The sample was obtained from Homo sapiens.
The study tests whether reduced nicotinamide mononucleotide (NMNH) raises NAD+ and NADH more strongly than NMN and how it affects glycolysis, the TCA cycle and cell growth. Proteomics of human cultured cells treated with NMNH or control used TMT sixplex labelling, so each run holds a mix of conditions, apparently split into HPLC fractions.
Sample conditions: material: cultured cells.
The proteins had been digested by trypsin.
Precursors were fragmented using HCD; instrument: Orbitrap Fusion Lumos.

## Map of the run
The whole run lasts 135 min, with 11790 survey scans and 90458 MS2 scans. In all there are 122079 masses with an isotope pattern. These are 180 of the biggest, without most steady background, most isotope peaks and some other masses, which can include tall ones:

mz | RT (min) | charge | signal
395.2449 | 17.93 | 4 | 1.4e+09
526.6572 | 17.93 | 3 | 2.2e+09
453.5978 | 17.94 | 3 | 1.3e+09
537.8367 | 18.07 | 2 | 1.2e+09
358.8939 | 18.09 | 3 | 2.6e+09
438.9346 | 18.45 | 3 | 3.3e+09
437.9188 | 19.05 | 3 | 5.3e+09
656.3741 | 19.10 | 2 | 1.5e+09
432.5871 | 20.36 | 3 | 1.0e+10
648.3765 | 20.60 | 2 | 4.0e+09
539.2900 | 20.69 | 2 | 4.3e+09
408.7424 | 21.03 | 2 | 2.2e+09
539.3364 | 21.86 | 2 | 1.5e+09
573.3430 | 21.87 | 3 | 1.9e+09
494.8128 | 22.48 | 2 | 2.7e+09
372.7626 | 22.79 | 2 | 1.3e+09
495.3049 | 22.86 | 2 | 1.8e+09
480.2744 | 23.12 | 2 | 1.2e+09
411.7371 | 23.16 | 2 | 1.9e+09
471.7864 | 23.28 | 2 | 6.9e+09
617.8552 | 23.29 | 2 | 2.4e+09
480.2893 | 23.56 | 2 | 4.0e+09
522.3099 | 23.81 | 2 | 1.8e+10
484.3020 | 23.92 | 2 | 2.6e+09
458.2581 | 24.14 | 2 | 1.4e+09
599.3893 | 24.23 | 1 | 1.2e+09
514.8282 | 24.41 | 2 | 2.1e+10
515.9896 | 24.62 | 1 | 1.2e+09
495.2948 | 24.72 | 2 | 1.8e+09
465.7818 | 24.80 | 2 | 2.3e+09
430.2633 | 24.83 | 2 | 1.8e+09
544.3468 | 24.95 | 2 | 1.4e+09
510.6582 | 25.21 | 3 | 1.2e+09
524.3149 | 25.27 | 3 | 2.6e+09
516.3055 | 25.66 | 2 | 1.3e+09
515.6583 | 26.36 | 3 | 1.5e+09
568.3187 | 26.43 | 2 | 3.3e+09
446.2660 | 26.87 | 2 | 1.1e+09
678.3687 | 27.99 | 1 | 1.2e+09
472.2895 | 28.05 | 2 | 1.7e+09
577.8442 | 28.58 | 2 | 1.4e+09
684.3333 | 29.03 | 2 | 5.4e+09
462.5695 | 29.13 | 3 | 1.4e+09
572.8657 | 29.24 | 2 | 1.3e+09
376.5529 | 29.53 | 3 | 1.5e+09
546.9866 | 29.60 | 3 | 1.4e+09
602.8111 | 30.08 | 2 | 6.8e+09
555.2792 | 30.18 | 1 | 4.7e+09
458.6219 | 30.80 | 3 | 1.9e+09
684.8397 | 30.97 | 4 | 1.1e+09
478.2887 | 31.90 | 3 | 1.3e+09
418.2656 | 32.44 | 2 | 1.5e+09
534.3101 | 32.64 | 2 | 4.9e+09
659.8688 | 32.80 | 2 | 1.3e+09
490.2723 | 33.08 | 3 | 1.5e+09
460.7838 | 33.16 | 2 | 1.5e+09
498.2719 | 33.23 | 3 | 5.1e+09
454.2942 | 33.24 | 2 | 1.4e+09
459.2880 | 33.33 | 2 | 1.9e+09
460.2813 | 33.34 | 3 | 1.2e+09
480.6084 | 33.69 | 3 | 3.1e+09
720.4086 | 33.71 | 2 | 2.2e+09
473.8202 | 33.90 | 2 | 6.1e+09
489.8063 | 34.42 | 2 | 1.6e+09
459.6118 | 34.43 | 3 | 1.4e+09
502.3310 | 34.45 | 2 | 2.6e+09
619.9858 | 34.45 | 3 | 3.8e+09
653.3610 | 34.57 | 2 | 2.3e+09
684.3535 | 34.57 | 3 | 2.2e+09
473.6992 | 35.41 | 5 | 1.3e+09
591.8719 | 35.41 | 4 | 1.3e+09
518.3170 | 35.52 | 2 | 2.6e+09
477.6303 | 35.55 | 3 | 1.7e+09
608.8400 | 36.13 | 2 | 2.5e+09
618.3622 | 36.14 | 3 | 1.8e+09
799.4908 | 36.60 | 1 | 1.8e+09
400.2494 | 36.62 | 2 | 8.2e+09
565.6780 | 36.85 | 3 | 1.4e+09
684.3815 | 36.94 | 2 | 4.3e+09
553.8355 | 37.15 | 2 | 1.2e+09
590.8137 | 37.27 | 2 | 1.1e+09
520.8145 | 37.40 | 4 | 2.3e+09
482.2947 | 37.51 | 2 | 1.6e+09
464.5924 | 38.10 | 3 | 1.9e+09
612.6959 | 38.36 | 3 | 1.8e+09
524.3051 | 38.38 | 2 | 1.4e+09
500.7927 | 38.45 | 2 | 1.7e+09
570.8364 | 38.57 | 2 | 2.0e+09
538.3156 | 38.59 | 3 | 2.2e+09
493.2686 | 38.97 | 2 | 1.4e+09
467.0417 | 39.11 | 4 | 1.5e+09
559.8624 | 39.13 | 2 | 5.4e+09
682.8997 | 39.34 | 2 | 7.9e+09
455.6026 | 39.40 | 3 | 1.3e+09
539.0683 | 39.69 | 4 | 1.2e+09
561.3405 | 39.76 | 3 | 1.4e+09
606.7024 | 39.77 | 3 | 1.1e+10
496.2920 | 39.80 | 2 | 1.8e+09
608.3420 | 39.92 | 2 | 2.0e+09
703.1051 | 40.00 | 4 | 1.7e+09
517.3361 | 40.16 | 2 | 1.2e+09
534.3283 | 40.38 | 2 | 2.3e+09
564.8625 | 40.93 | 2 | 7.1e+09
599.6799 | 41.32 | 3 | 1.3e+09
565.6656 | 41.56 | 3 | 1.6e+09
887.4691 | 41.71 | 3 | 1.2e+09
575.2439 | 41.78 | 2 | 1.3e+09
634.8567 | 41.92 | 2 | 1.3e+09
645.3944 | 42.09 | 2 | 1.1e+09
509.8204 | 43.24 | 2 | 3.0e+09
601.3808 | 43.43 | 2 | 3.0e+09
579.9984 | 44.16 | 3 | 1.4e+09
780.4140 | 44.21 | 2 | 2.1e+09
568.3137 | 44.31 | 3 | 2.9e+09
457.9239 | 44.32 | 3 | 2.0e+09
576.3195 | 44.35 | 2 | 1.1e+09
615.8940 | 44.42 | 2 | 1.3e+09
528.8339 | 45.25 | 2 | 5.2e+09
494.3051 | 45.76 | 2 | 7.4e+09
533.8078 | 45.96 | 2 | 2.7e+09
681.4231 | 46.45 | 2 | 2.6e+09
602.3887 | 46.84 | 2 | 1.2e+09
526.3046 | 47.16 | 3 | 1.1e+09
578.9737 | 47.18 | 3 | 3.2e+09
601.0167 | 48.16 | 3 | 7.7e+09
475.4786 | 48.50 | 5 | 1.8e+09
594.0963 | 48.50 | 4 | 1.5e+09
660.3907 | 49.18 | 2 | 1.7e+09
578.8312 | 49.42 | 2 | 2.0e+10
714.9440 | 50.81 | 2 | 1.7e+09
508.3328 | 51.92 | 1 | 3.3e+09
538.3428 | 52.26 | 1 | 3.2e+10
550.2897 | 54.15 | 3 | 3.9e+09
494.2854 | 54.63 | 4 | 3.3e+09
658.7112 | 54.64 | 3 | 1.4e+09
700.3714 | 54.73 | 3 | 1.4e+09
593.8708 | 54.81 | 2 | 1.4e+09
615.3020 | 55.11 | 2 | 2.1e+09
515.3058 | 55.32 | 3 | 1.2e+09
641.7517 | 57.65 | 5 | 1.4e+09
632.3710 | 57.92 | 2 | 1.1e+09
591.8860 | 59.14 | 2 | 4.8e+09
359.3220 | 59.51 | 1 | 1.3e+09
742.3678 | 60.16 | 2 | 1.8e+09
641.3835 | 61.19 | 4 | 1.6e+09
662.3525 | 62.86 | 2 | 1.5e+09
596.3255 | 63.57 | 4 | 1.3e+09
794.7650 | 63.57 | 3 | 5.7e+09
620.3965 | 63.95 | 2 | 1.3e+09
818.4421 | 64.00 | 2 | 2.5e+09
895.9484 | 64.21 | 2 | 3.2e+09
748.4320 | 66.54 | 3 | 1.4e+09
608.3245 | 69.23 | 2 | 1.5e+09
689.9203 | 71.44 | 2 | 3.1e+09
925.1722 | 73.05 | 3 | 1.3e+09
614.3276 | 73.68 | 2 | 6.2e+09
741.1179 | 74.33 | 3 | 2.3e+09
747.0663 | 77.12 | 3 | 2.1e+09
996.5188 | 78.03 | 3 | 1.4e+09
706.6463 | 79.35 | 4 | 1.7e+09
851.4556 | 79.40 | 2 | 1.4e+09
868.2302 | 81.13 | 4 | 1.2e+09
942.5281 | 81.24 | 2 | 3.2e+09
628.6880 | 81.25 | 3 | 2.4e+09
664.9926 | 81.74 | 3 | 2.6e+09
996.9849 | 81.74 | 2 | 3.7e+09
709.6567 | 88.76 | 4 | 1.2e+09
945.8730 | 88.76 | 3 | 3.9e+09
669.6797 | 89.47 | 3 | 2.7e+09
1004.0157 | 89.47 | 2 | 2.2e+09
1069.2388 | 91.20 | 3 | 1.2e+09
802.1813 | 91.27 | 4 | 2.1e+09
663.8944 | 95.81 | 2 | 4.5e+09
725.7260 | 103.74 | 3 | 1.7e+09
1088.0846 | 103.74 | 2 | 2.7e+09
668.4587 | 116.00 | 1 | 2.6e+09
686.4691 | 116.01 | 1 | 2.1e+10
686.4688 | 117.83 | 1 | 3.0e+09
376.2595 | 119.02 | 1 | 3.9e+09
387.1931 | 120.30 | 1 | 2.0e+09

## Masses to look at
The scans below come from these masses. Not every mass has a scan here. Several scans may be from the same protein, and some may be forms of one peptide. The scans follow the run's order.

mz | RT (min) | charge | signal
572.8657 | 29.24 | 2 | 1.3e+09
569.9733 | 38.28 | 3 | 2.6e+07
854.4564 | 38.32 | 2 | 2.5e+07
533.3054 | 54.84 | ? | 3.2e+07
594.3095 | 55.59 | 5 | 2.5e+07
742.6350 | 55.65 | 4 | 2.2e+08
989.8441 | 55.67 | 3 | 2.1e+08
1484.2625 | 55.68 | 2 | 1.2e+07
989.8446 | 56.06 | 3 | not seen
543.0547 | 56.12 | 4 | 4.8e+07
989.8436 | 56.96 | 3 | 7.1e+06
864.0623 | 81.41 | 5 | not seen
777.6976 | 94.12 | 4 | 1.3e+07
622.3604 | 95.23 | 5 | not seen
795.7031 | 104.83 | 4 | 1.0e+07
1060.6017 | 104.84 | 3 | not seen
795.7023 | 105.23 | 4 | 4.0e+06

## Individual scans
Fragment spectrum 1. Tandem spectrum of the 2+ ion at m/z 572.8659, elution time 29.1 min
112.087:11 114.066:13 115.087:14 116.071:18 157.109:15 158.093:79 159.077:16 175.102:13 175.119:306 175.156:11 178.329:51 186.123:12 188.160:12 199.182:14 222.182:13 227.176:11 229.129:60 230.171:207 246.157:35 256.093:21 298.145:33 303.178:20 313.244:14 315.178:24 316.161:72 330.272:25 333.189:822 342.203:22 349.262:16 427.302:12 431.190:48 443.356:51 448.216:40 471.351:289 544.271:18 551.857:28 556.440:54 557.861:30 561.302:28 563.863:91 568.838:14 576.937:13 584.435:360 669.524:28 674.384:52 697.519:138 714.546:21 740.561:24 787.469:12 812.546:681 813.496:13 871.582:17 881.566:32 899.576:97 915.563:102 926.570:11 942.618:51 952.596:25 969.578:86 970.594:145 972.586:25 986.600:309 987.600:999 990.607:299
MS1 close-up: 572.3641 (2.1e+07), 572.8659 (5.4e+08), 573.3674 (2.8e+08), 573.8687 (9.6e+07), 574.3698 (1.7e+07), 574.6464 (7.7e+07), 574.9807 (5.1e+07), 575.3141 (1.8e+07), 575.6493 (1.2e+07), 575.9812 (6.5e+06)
Best hit: [TMT6plex]-KLILDSAR
Estimated confidence: 55%
Competing matches: K[TMT6plex]LILDSAR [40%]
Interpreted peaks (best match): immonium R-NH3 at 112.087, y1-H2O at 157.109, y1-NH3 at 158.093, internal-SA at 159.077, y1 at 175.119, internal-LI-CO at 199.182, internal-LI at 227.176, y2-NH3 at 229.129, tag ion at 230.171, y2 at 246.157, y3-H2O at 315.178, y3-NH3 at 316.161, a1 at 330.272, y3 at 333.189, internal-ILD at 342.203, b4^2 at 349.262, y4-NH3 at 431.190, a2 at 443.356, y4 at 448.216, b2 at 471.351, y5-NH3 at 544.271, a3 at 556.440, y5 at 561.302, precursor-H2O^2 at 563.863, b3 at 584.435, a4 at 669.524, y6 at 674.384, b4 at 697.519, y7 at 787.469, b5 at 812.546, a6 at 871.582, b6-H2O at 881.566, b6 at 899.576, b7-H2O at 952.596

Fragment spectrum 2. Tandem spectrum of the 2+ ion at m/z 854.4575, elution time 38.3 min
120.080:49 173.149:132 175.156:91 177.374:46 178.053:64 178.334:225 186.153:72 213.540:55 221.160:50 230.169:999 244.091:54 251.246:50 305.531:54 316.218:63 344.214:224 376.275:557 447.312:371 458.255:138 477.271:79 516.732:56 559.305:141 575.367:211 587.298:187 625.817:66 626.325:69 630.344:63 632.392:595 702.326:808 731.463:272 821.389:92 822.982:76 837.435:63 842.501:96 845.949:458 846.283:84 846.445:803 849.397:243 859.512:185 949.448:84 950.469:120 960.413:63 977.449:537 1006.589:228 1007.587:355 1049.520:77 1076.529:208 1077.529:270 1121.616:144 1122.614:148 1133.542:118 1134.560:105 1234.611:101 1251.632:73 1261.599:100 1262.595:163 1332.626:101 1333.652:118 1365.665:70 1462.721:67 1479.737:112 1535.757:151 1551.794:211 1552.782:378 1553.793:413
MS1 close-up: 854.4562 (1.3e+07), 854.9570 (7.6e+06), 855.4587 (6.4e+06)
Best hit: [TMT6plex]-NNEDFQVGQAK[TMT6plex]
Estimated confidence: 99%
Interpreted peaks: immonium F at 120.080, tag ion at 230.169, internal-NE at 244.091, a1 at 316.218, b1 at 344.214, y1 at 376.275, y2 at 447.312, b2 at 458.255, a3 at 559.305, y3 at 575.367, b3 at 587.298, y4 at 632.392, b4 at 702.326, y5 at 731.463, y6-NH3 at 842.501, precursor-NH3^2 at 845.949, precursor-NH3^2 isotope at 846.445, b5 at 849.397, y6 at 859.512, b6-NH3 at 960.413, b6 at 977.449, y7 at 1006.589, b7 at 1076.529, b7 isotope at 1077.529, y8 at 1121.616, y8 isotope at 1122.614, b8 at 1133.542, b9 at 1261.599, b10 at 1332.626

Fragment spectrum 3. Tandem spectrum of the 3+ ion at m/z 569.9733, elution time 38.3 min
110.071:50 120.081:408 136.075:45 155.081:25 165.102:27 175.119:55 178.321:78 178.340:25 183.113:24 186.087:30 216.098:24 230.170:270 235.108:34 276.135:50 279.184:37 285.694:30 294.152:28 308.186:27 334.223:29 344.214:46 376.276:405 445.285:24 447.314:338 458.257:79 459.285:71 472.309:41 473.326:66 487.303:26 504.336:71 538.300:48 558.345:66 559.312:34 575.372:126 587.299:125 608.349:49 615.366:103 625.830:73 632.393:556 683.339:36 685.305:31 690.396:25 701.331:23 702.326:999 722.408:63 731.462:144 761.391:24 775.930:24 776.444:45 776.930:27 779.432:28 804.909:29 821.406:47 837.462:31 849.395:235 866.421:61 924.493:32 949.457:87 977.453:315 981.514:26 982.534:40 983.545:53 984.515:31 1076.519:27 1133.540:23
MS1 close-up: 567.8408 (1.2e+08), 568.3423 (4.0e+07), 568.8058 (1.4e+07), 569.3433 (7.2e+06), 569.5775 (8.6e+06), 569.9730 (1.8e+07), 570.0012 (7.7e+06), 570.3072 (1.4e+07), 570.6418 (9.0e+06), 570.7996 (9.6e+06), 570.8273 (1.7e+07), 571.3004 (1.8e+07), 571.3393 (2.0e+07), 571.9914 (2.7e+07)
The same neutral mass as scan 2, at another charge and at about the same time. Shared peaks include that scan's b6, b7, b8, y1, y2, y3, y4 and y5.
Best hit: [TMT6plex]-NNEDFQVGQAK[TMT6plex]
Estimated confidence: 99%
Interpreted peaks: immonium F at 120.081, internal-GQ at 186.087, tag ion at 230.170, internal-FQ at 276.135, y4-NH3^2 at 308.186, b1 at 344.214, y1 at 376.276, y2 at 447.314, b2 at 458.257, y3-NH3 at 558.345, y3 at 575.372, b3 at 587.299, y4-NH3 at 615.366, y9^2 at 625.830, y4 at 632.393, b4-NH3 at 685.305, b4 at 702.326, y5 at 731.462, b5 at 849.395, a6 at 949.457, b6 at 977.453, b7 at 1076.519, b8 at 1133.540

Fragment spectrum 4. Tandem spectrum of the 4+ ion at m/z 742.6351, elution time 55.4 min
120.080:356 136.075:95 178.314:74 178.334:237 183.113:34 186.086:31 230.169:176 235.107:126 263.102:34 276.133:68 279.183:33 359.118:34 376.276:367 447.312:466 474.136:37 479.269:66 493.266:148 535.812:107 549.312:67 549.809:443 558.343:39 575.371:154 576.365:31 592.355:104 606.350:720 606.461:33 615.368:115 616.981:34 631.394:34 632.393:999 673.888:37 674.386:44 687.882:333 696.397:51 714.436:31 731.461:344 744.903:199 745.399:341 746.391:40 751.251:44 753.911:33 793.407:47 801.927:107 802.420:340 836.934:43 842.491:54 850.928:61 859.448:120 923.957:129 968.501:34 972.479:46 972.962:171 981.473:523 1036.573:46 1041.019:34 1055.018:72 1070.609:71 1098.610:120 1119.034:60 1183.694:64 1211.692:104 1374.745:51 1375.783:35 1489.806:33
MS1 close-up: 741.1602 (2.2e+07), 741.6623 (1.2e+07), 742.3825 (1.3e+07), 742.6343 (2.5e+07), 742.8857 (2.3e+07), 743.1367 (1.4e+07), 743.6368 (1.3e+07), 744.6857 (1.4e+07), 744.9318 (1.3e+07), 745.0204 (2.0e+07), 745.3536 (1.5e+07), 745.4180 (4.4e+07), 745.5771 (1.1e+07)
Best hit: [TMT6plex]-TSRPENAIIYNNN[Deamidated]EDFQVGQAK[TMT6plex]
Estimated confidence: 35%
Competing matches: [TMT6plex]-TSRPENAIIYNN[Deamidated]NEDFQVGQAK[TMT6plex] [35%]; [TMT6plex]-TSRPENAIIYN[Deamidated]NNEDFQVGQAK[TMT6plex] [30%]
Interpreted peaks (best match): immonium F at 120.080, immonium Y at 136.075, internal-NA at 186.086, tag ion at 230.169, internal-DF-CO at 235.107, internal-DF at 263.102, internal-FQ at 276.133, internal-NN[Deamidated]E at 359.118, y1 at 376.276, y2 at 447.312, b7^2 at 493.266, b8^2 at 549.809, y3-NH3 at 558.343, y3 at 575.371, b9^2 at 606.350, y4-NH3 at 615.368, y4 at 632.393, b10^2 at 687.882, y5-NH3 at 714.436, y5 at 731.461, b11^2 at 744.903, b11^2 isotope at 745.399, b12-NH3^2 at 793.407, b12^2 at 801.927, y6-NH3 at 842.491, b13-NH3^2 at 850.928, b14^2 at 923.957, b7-NH3 at 968.501, b15-NH3^2 at 972.962, b15^2 at 981.473, a8 at 1070.609, b8 at 1098.610, b17^2 at 1119.034, a9 at 1183.694, b9 at 1211.692, b10 at 1374.745

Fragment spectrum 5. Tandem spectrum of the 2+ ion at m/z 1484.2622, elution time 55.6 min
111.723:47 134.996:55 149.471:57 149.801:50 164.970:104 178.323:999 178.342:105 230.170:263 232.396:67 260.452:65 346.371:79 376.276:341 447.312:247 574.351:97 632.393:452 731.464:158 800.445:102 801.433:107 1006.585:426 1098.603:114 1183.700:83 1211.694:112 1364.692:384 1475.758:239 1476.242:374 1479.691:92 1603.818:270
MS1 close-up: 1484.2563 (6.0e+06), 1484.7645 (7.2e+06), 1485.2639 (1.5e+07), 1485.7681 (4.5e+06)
Against scan 2, the neutral mass is about 1259.61 Da heavier. The peaks in common include scan 2's y1, y2, y4, y5 and y7. Moved by the same mass: that scan's b1 to 1603.818 (b12 here).
Best hit: [TMT6plex]-TSRPENAIIYNN[Deamidated]NEDFQVGQAK[TMT6plex]
Estimated confidence: 90%
Interpreted peaks: tag ion at 230.170, y1 at 376.276, y2 at 447.312, b3 at 574.351, y4 at 632.393, y5 at 731.464, b5 at 800.445, y7 at 1006.585, b8 at 1098.603, a9 at 1183.700, b9 at 1211.694, y10 at 1364.692, precursor-NH3^2 at 1475.758, b12 at 1603.818

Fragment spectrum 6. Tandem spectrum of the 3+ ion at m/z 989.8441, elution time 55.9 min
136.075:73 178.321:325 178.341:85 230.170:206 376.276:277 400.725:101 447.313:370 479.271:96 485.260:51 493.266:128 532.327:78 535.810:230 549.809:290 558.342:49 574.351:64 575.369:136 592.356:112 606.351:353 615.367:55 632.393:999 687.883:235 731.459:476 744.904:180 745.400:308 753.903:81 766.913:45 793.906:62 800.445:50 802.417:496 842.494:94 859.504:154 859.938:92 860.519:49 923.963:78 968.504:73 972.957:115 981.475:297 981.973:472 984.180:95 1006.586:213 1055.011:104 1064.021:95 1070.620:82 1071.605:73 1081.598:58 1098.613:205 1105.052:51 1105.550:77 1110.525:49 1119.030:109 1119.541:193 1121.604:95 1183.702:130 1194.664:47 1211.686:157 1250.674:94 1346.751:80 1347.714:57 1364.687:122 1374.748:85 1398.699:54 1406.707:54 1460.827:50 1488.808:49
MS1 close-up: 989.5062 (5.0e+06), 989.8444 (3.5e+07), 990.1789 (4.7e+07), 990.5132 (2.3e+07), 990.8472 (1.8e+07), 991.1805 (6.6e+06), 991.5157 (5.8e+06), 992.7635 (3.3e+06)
Same neutral mass as scan 5, in a different charge state and at about the same time. Recurring here: scan 5's b8, b9, y1, y2, y4, y5, y7 and y10.
Best hit: [TMT6plex]-TSRPENAIIYNN[Deamidated]NEDFQVGQAK[TMT6plex]
Estimated confidence: 95%
Interpreted peaks: immonium Y at 136.075, tag ion at 230.170, y1 at 376.276, b5^2 at 400.725, y2 at 447.313, b7^2 at 493.266, b8^2 at 549.809, y3-NH3 at 558.342, b3 at 574.351, y3 at 575.369, b9^2 at 606.351, y4-NH3 at 615.367, y4 at 632.393, b10^2 at 687.883, y5 at 731.459, b11^2 at 744.904, b11^2 isotope at 745.400, b12-NH3^2 at 793.906, b5 at 800.445, b12^2 at 802.417, y6-NH3 at 842.494, b14^2 at 923.963, b7-NH3 at 968.504, b15-NH3^2 at 972.957, b15^2 at 981.475, b15^2 isotope at 981.973, precursor-NH3^3 at 984.180, y7 at 1006.586, b16^2 at 1055.011, a8 at 1070.620, b8-NH3 at 1081.598, b8 at 1098.613, b17-NH3^2 at 1110.525, b17^2 at 1119.030, b17^2 isotope at 1119.541, y8 at 1121.604, a9 at 1183.702, b9-NH3 at 1194.664, b9 at 1211.686, y9 at 1250.674, y10 at 1364.687, b10 at 1374.748, b11 at 1488.808

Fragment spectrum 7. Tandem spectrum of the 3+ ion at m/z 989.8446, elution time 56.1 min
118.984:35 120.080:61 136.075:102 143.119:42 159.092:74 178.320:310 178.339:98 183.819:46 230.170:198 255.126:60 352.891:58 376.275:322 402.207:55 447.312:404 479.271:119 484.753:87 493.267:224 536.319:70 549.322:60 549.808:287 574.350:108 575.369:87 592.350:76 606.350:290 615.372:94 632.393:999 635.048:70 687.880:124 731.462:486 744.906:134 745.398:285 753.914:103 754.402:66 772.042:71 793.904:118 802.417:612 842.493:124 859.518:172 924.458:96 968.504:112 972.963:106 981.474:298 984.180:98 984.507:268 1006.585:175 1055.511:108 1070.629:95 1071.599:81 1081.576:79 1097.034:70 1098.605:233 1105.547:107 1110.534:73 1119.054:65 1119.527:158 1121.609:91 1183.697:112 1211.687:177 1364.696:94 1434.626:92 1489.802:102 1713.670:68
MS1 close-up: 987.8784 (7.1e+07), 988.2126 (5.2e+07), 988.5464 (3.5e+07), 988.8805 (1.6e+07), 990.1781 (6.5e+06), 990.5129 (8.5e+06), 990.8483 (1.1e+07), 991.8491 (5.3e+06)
The same precursor as scan 6 and at about the same time. The peaks in common include scan 6's y1, y2, y3, y4, y5, y7, y8 and y10.
Best hit: [TMT6plex]-TSRPENAIIYNN[Deamidated]NEDFQVGQAK[TMT6plex]
Estimated confidence: 65%
Competing matches: [TMT6plex]-TSRPENAIIYN[Deamidated]NNEDFQVGQAK[TMT6plex] [35%]
Interpreted peaks (best match): immonium F at 120.080, immonium Y at 136.075, tag ion at 230.170, y1 at 376.275, y2 at 447.312, b7-NH3^2 at 484.753, b7^2 at 493.267, b8^2 at 549.808, b3 at 574.350, y3 at 575.369, b9^2 at 606.350, y4-NH3 at 615.372, y4 at 632.393, b10^2 at 687.880, y5 at 731.462, b11^2 at 744.906, b12-NH3^2 at 793.904, b12^2 at 802.417, y6-NH3 at 842.493, y6 at 859.518, b7-NH3 at 968.504, b15-NH3^2 at 972.963, b15^2 at 981.474, y7 at 1006.585, b8-NH3 at 1081.576, b8 at 1098.605, b17-NH3^2 at 1110.534, y8 at 1121.609, a9 at 1183.697, b9 at 1211.687, y10 at 1364.696

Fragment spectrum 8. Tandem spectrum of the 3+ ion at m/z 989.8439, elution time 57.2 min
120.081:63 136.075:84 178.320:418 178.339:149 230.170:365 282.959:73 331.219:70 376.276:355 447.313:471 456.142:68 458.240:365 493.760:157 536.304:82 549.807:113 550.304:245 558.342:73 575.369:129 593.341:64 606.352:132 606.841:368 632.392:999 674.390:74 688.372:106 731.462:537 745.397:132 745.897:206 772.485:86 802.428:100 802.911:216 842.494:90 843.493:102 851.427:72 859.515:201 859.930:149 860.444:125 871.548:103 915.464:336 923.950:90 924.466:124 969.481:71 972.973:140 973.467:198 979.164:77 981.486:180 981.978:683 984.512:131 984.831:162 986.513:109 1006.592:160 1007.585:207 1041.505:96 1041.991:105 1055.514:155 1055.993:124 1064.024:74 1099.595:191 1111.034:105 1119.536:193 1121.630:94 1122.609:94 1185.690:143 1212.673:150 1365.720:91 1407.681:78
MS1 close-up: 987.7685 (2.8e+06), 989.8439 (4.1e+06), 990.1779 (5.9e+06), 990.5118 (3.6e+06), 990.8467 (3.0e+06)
The same neutral mass as scan 5, at another charge, but 2 min later. A modification may sit on another residue here, which would move the fragments between the two sites. Shared peaks include scan 5's y1, y2, y4, y5 and y7.
Best hit: [TMT6plex]-TSRPEN[Deamidated]AIIYNNNEDFQVGQAK[TMT6plex]
Estimated confidence: 95%
Interpreted peaks: immonium F at 120.081, immonium Y at 136.075, tag ion at 230.170, b1 at 331.219, y1 at 376.276, y2 at 447.313, b6^2 at 458.240, b7^2 at 493.760, b8^2 at 550.304, y3-NH3 at 558.342, y3 at 575.369, b9^2 at 606.841, y4 at 632.392, b10^2 at 688.372, y5 at 731.462, b11^2 at 745.397, b11^2 isotope at 745.897, b12^2 at 802.428, y6-NH3 at 842.494, y6 at 859.515, b6 at 915.464, b14^2 at 923.950, b7-NH3 at 969.481, b15-NH3^2 at 972.973, b15-NH3^2 isotope at 973.467, b15^2 at 981.486, b7 at 986.513, y7 at 1006.592, b8 at 1099.595, y8 at 1121.630, b9 at 1212.673

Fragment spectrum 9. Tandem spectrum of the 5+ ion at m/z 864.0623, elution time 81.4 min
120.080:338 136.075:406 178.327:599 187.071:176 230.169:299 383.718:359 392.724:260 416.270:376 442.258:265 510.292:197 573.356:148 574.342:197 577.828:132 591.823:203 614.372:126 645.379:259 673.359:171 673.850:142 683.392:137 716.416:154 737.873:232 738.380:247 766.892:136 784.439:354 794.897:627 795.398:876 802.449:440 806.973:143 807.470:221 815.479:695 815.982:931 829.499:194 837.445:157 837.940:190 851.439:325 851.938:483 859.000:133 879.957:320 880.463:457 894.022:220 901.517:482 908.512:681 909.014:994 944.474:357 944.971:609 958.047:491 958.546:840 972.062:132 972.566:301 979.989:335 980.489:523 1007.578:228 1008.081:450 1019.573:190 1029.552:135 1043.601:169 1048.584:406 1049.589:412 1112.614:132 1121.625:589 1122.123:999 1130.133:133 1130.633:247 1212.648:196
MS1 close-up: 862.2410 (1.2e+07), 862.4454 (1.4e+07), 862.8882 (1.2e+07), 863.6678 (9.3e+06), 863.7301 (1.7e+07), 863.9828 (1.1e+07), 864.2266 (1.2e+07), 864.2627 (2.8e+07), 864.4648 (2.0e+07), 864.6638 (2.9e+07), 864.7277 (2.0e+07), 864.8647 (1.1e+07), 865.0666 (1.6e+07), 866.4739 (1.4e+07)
Best hit: [TMT6plex]-ILTVED[Dehydrated]HYYEGGIGEAVSSAVVGEPGITVTHLAVNRVPR
Estimated confidence: 25%
Competing matches: [TMT6plex]-ILT[Dehydrated]VEDHYYEGGIGEAVSSAVVGEPGITVTHLAVNRVPR [10%]; [TMT6plex]-ILTVE[Dehydrated]DHYYEGGIGEAVSSAVVGEPGITVTHLAVNRVPR [5%]
Interpreted peaks (best match): immonium Y at 136.075, tag ion at 230.169, b7^2 at 510.292, b8^2 at 591.823, b9^2 at 673.359, b10^2 at 737.873, b10^2 isotope at 738.380, b12^2 at 794.897, b12^2 isotope at 795.398, y15-NH3^2 at 806.973, y15-NH3^2 isotope at 807.470, y15^2 at 815.479, y15^2 isotope at 815.982, b13^2 at 851.439, b13^2 isotope at 851.938, b14^2 at 879.957, b14^2 isotope at 880.463, y17^2 at 908.512, y17^2 isotope at 909.014, b15^2 at 944.474, b15^2 isotope at 944.971, y18^2 at 958.047, y18^2 isotope at 958.546, b16^2 at 979.989, b16^2 isotope at 980.489, y19^2 at 1007.578, y19^2 isotope at 1008.081, b7 at 1019.573, y22-NH3^2 at 1121.625, y22-NH3^2 isotope at 1122.123, y22^2 at 1130.133, y22^2 isotope at 1130.633

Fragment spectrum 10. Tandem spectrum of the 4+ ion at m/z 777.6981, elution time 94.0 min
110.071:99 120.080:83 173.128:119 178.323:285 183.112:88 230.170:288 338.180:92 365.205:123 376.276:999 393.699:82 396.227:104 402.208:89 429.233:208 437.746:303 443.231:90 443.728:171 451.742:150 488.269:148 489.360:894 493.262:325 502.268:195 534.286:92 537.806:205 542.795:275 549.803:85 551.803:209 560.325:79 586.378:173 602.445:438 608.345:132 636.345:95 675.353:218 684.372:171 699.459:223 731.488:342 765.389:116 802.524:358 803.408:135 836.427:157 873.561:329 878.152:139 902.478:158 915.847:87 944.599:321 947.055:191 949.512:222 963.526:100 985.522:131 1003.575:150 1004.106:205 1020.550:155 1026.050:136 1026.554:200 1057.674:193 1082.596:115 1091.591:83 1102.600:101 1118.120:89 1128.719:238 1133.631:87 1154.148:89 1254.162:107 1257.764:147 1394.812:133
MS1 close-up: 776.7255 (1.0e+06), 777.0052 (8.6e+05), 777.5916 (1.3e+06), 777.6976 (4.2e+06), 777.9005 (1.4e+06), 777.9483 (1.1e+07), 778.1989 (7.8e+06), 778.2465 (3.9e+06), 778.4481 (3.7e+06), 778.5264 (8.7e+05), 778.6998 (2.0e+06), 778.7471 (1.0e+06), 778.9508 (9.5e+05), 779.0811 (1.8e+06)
Best hit: SK[TMT6plex]DDQVTVIGAGVTLHEALAAAELLK[TMT6plex]
Estimated confidence: 50%
Competing matches: K[TMT6plex]SDDQVTVIGAGVTLHEALAAAELLK[TMT6plex] [50%]
Interpreted peaks (best match): immonium H at 110.071, tag ion at 230.170, b4^2 at 338.180, y1 at 376.276, b5-NH3^2 at 393.699, b5^2 at 402.208, b6-NH3^2 at 443.231, b6^2 at 451.742, y2 at 489.360, b7-H2O^2 at 493.262, b7^2 at 502.268, b8-H2O^2 at 542.795, b8^2 at 551.803, b3 at 560.325, y3 at 602.445, b9^2 at 608.345, b4 at 675.353, b18^3 at 684.372, y4 at 731.488, y5 at 802.524, b5 at 803.408, y6 at 873.561, b6 at 902.478, y7 at 944.599, y17^2 at 947.055, b7-H2O at 985.522, b18^2 at 1026.050, b18^2 isotope at 1026.554, y8 at 1057.674, b19^2 at 1082.596, b8 at 1102.600, b20^2 at 1118.120, y9 at 1128.719, y10 at 1257.764, y11 at 1394.812

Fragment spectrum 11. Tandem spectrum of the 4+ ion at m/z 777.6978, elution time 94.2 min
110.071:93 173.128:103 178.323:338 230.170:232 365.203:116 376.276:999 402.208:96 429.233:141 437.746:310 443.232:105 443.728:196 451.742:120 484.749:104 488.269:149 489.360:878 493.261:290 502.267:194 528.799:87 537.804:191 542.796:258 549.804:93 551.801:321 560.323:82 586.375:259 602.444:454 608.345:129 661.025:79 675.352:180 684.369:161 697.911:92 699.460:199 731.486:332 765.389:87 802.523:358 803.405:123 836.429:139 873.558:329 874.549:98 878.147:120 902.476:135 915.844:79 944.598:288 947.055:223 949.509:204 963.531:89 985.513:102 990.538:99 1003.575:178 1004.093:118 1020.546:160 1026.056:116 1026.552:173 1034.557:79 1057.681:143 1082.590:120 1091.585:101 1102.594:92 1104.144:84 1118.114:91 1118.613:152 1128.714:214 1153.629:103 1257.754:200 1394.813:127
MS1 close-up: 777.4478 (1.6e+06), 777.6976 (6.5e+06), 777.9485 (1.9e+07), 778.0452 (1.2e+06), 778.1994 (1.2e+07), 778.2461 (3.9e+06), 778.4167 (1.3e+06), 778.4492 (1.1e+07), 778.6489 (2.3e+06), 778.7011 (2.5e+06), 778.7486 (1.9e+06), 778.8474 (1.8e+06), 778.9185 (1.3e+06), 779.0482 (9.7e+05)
Best hit: SK[TMT6plex]DDQVTVIGAGVTLHEALAAAELLK[TMT6plex]
Estimated confidence: 60%
Competing matches: K[TMT6plex]SDDQVTVIGAGVTLHEALAAAELLK[TMT6plex] [40%]
Interpreted peaks (best match): immonium H at 110.071, tag ion at 230.170, y1 at 376.276, b5^2 at 402.208, b6-NH3^2 at 443.232, b6^2 at 451.742, y2 at 489.360, b7-H2O^2 at 493.261, b7^2 at 502.267, b8-H2O^2 at 542.796, b8^2 at 551.801, b3 at 560.323, y3 at 602.444, b9^2 at 608.345, b4 at 675.352, b18^3 at 684.369, y11^2 at 697.911, y4 at 731.486, y5 at 802.523, b5 at 803.405, y6 at 873.558, b6 at 902.476, y7 at 944.598, y17^2 at 947.055, b7-H2O at 985.513, b17^2 at 990.538, b18^2 at 1026.056, b18^2 isotope at 1026.552, y8 at 1057.681, b19^2 at 1082.590, b8 at 1102.594, b20^2 at 1118.114, b20^2 isotope at 1118.613, y9 at 1128.714, b21^2 at 1153.629, y10 at 1257.754, y11 at 1394.813

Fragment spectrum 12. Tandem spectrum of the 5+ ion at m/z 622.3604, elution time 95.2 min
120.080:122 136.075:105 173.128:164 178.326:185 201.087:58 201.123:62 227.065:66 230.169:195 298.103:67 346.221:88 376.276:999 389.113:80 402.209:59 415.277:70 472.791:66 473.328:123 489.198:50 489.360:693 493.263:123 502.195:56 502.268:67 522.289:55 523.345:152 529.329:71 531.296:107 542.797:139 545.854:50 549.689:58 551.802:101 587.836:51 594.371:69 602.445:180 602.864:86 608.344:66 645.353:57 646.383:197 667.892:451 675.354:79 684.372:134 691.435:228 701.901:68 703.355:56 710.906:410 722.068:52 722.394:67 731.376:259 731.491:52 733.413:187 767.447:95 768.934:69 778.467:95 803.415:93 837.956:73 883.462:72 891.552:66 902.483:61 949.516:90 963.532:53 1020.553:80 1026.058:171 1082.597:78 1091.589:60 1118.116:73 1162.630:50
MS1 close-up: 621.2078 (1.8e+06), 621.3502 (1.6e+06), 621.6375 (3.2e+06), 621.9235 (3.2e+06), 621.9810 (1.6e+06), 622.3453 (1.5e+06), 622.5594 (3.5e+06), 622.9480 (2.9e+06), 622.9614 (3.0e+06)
Best hit: SK[TMT6plex]DDQVTVIGAGVTLHEALAAAELLK[TMT6plex]
Estimated confidence: 99%
Interpreted peaks: tag ion at 230.169, y1 at 376.276, b5^2 at 402.209, y2 at 489.360, b7-H2O^2 at 493.263, b7^2 at 502.268, b8-H2O^2 at 542.797, b8^2 at 551.802, y3 at 602.445, b9^2 at 608.344, b4 at 675.354, b18^3 at 684.372, b19^3 at 722.068, y4 at 731.491, b5 at 803.415, b6 at 902.483, b18^2 at 1026.058, b19^2 at 1082.597, b20^2 at 1118.116

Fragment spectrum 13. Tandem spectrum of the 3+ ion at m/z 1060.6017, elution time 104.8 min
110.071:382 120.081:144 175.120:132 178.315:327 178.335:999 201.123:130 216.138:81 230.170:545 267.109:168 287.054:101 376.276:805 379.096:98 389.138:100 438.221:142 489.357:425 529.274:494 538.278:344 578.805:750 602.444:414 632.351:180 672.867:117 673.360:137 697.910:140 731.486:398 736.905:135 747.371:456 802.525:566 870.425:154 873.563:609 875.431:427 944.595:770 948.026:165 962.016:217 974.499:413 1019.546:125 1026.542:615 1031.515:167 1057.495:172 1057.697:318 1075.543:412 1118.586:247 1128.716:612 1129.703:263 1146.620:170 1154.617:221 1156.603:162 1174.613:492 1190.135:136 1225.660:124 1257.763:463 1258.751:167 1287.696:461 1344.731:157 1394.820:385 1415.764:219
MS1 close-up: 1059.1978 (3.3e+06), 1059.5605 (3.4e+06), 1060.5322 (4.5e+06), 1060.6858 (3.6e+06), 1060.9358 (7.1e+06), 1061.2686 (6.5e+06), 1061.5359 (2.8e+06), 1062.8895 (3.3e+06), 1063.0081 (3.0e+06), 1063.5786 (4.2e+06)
Relative to scan 12, this peptide measures about 72.02 Da heavier. Shared peaks include scan 12's y1, y2, y3 and y4. Shifted by that mass, divided by the ion's charge: that scan's b4 to 747.371, b5 to 875.431, b5^2 to 438.221, b6 to 974.499, b7^2 to 538.278.
Best hit: [TMT6plex]-SK[Lactyl]DDQVTVIGAGVTLHEALAAAELLK[TMT6plex]
Estimated confidence: 75%
Interpreted peaks: immonium H at 110.071, internal-VT at 201.123, tag ion at 230.170, internal-HE at 267.109, y1 at 376.276, b5^2 at 438.221, y2 at 489.357, b7-H2O^2 at 529.274, b7^2 at 538.278, b8-H2O^2 at 578.805, y3 at 602.444, b3 at 632.351, b10^2 at 672.867, y11^2 at 697.910, y4 at 731.486, b12^2 at 736.905, b4 at 747.371, y5 at 802.525, y6 at 873.563, b5 at 875.431, y7 at 944.595, b16^2 at 962.016, b6 at 974.499, b17^2 at 1026.542, y8 at 1057.697, b7 at 1075.543, y9 at 1128.716, a8 at 1146.620, b8-H2O at 1156.603, b8 at 1174.613, y10 at 1257.763, b9 at 1287.696, b10 at 1344.731, y11 at 1394.820, b11 at 1415.764

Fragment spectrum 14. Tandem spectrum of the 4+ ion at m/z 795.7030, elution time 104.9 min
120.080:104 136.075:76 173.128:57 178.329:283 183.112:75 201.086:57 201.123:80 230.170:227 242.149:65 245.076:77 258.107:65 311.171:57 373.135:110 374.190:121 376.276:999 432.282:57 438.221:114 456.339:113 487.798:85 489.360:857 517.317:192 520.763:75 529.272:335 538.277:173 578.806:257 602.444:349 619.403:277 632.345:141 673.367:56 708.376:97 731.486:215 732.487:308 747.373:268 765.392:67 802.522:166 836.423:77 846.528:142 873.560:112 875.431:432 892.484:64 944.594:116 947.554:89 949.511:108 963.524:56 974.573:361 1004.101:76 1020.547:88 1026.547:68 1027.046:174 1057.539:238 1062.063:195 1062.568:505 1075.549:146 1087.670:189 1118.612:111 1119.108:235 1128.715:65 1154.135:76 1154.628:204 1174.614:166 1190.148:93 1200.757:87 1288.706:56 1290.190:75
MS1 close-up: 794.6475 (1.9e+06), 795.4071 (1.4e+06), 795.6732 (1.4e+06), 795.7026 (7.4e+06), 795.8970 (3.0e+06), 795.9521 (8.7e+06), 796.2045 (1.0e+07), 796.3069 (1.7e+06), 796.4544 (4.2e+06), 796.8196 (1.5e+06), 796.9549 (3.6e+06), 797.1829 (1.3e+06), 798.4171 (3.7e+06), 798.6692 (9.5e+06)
Relative to scan 12, the neutral mass is about 72.02 Da heavier. Shared peaks include that scan's y1, y2, y3 and y4. Shifted by that mass, divided by the ion's charge: scan 12's b4 to 747.373, b5 to 875.431, b5^2 to 438.221, b7^2 to 538.277, b18^2 to 1062.063.
Best hit: [TMT6plex]-SK[Lactyl]DDQVTVIGAGVTLHEALAAAELLK[TMT6plex]
Estimated confidence: 75%
Interpreted peaks: internal-VT-CO at 173.128, internal-VT-H2O at 183.112, internal-EA at 201.086, internal-VT at 201.123, tag ion at 230.170, internal-IGA at 242.149, b4^2 at 374.190, y1 at 376.276, b5^2 at 438.221, y2 at 489.360, b2 at 517.317, b7-H2O^2 at 529.272, b7^2 at 538.277, b8-H2O^2 at 578.806, y3 at 602.444, b3 at 632.345, b11^2 at 708.376, y4 at 731.486, b4 at 747.373, y5 at 802.522, y6 at 873.560, b5 at 875.431, y7 at 944.594, b17^2 at 1026.547, b7-H2O at 1057.539, b18^2 at 1062.063, b7 at 1075.549, b19^2 at 1118.612, b19^2 isotope at 1119.108, y9 at 1128.715, b8 at 1174.614

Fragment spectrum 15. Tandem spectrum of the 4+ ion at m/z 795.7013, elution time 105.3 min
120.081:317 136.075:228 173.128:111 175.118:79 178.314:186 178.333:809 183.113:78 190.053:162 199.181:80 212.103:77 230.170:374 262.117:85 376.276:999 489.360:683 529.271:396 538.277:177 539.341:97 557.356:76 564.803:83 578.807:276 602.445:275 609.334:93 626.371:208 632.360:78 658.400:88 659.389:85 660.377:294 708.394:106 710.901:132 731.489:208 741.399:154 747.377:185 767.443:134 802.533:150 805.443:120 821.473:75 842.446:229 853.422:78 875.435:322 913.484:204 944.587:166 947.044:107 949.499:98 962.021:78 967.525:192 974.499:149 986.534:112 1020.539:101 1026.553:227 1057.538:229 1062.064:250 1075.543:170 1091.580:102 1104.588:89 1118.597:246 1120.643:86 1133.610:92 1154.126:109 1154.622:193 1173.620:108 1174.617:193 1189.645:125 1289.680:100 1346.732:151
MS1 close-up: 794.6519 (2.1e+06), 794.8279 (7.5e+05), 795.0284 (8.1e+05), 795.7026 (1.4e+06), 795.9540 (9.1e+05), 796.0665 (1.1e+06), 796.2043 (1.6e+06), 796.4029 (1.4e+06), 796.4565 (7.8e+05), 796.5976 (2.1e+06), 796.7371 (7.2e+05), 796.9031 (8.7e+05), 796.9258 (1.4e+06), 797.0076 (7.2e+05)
Against scan 12, the neutral mass is about 72.01 Da heavier. Shared peaks include that scan's y1, y2, y3 and y4. Moved by the same mass, divided by the ion's charge: scan 12's b4 to 747.377, b5 to 875.435, b6 to 974.499, b7^2 to 538.277, b18^2 to 1062.064.
Best hit: [TMT6plex]-SK[Lactyl]DDQVTVIGAGVTLHEALAAAELLK[TMT6plex]
Estimated confidence: 75%
Interpreted peaks: tag ion at 230.170, y1 at 376.276, y2 at 489.360, b7-H2O^2 at 529.271, b7^2 at 538.277, b8-H2O^2 at 578.807, y3 at 602.445, b11^2 at 708.394, y4 at 731.489, b4 at 747.377, y5 at 802.533, b5 at 875.435, y7 at 944.587, y17^2 at 947.044, b16^2 at 962.021, b6 at 974.499, b17^2 at 1026.553, b7-H2O at 1057.538, b18^2 at 1062.064, b7 at 1075.543, b19^2 at 1118.597, b20^2 at 1154.126, b20^2 isotope at 1154.622, b8 at 1174.617, b21^2 at 1189.645, b23^2 at 1289.680

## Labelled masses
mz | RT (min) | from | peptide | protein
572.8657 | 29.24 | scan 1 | [TMT6plex]-KLILDSAR (site uncertain) | TKT
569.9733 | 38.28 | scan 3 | [TMT6plex]-NNEDFQVGQAK[TMT6plex] | TKT
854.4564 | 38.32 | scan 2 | [TMT6plex]-NNEDFQVGQAK[TMT6plex] | TKT
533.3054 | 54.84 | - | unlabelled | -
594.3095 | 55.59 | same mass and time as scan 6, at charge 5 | [TMT6plex]-TSRPENAIIYNN[Deamidated]NEDFQVGQAK[TMT6plex] | TKT
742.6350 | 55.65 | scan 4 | [TMT6plex]-TSRPENAIIYNNN[Deamidated]EDFQVGQAK[TMT6plex] (site uncertain) | TKT
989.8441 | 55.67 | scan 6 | [TMT6plex]-TSRPENAIIYNN[Deamidated]NEDFQVGQAK[TMT6plex] | TKT
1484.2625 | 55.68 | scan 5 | [TMT6plex]-TSRPENAIIYNN[Deamidated]NEDFQVGQAK[TMT6plex] | TKT
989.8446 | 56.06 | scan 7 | [TMT6plex]-TSRPENAIIYNN[Deamidated]NEDFQVGQAK[TMT6plex] (site uncertain) | TKT
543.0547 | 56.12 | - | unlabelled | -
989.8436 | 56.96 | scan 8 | [TMT6plex]-TSRPEN[Deamidated]AIIYNNNEDFQVGQAK[TMT6plex] | TKT
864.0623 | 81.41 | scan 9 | [TMT6plex]-ILTVED[Dehydrated]HYYEGGIGEAVSSAVVGEPGITVTHLAVNRVPR (only a guess) | TKT, if the peptide is right
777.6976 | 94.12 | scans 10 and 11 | SK[TMT6plex]DDQVTVIGAGVTLHEALAAAELLK[TMT6plex] (uncertain) | TKT, if the peptide is right
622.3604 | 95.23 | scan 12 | SK[TMT6plex]DDQVTVIGAGVTLHEALAAAELLK[TMT6plex] | TKT
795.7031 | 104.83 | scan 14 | [TMT6plex]-SK[Lactyl]DDQVTVIGAGVTLHEALAAAELLK[TMT6plex] (uncertain) | TKT, if the peptide is right
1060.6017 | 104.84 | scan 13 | [TMT6plex]-SK[Lactyl]DDQVTVIGAGVTLHEALAAAELLK[TMT6plex] (uncertain) | TKT, if the peptide is right
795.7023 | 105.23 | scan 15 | [TMT6plex]-SK[Lactyl]DDQVTVIGAGVTLHEALAAAELLK[TMT6plex] (uncertain) | TKT, if the peptide is right

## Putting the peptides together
- Scans 1, 2, 3, 4, 5, 6, 7, 8 and 12: 4 peptides of Transketolase (TKT, P29401). These scans cover residues 472-493, 498-523 and 543-550 of its 623 residues. Scans 9, 10, 11, 13, 14 and 15 may belong here too.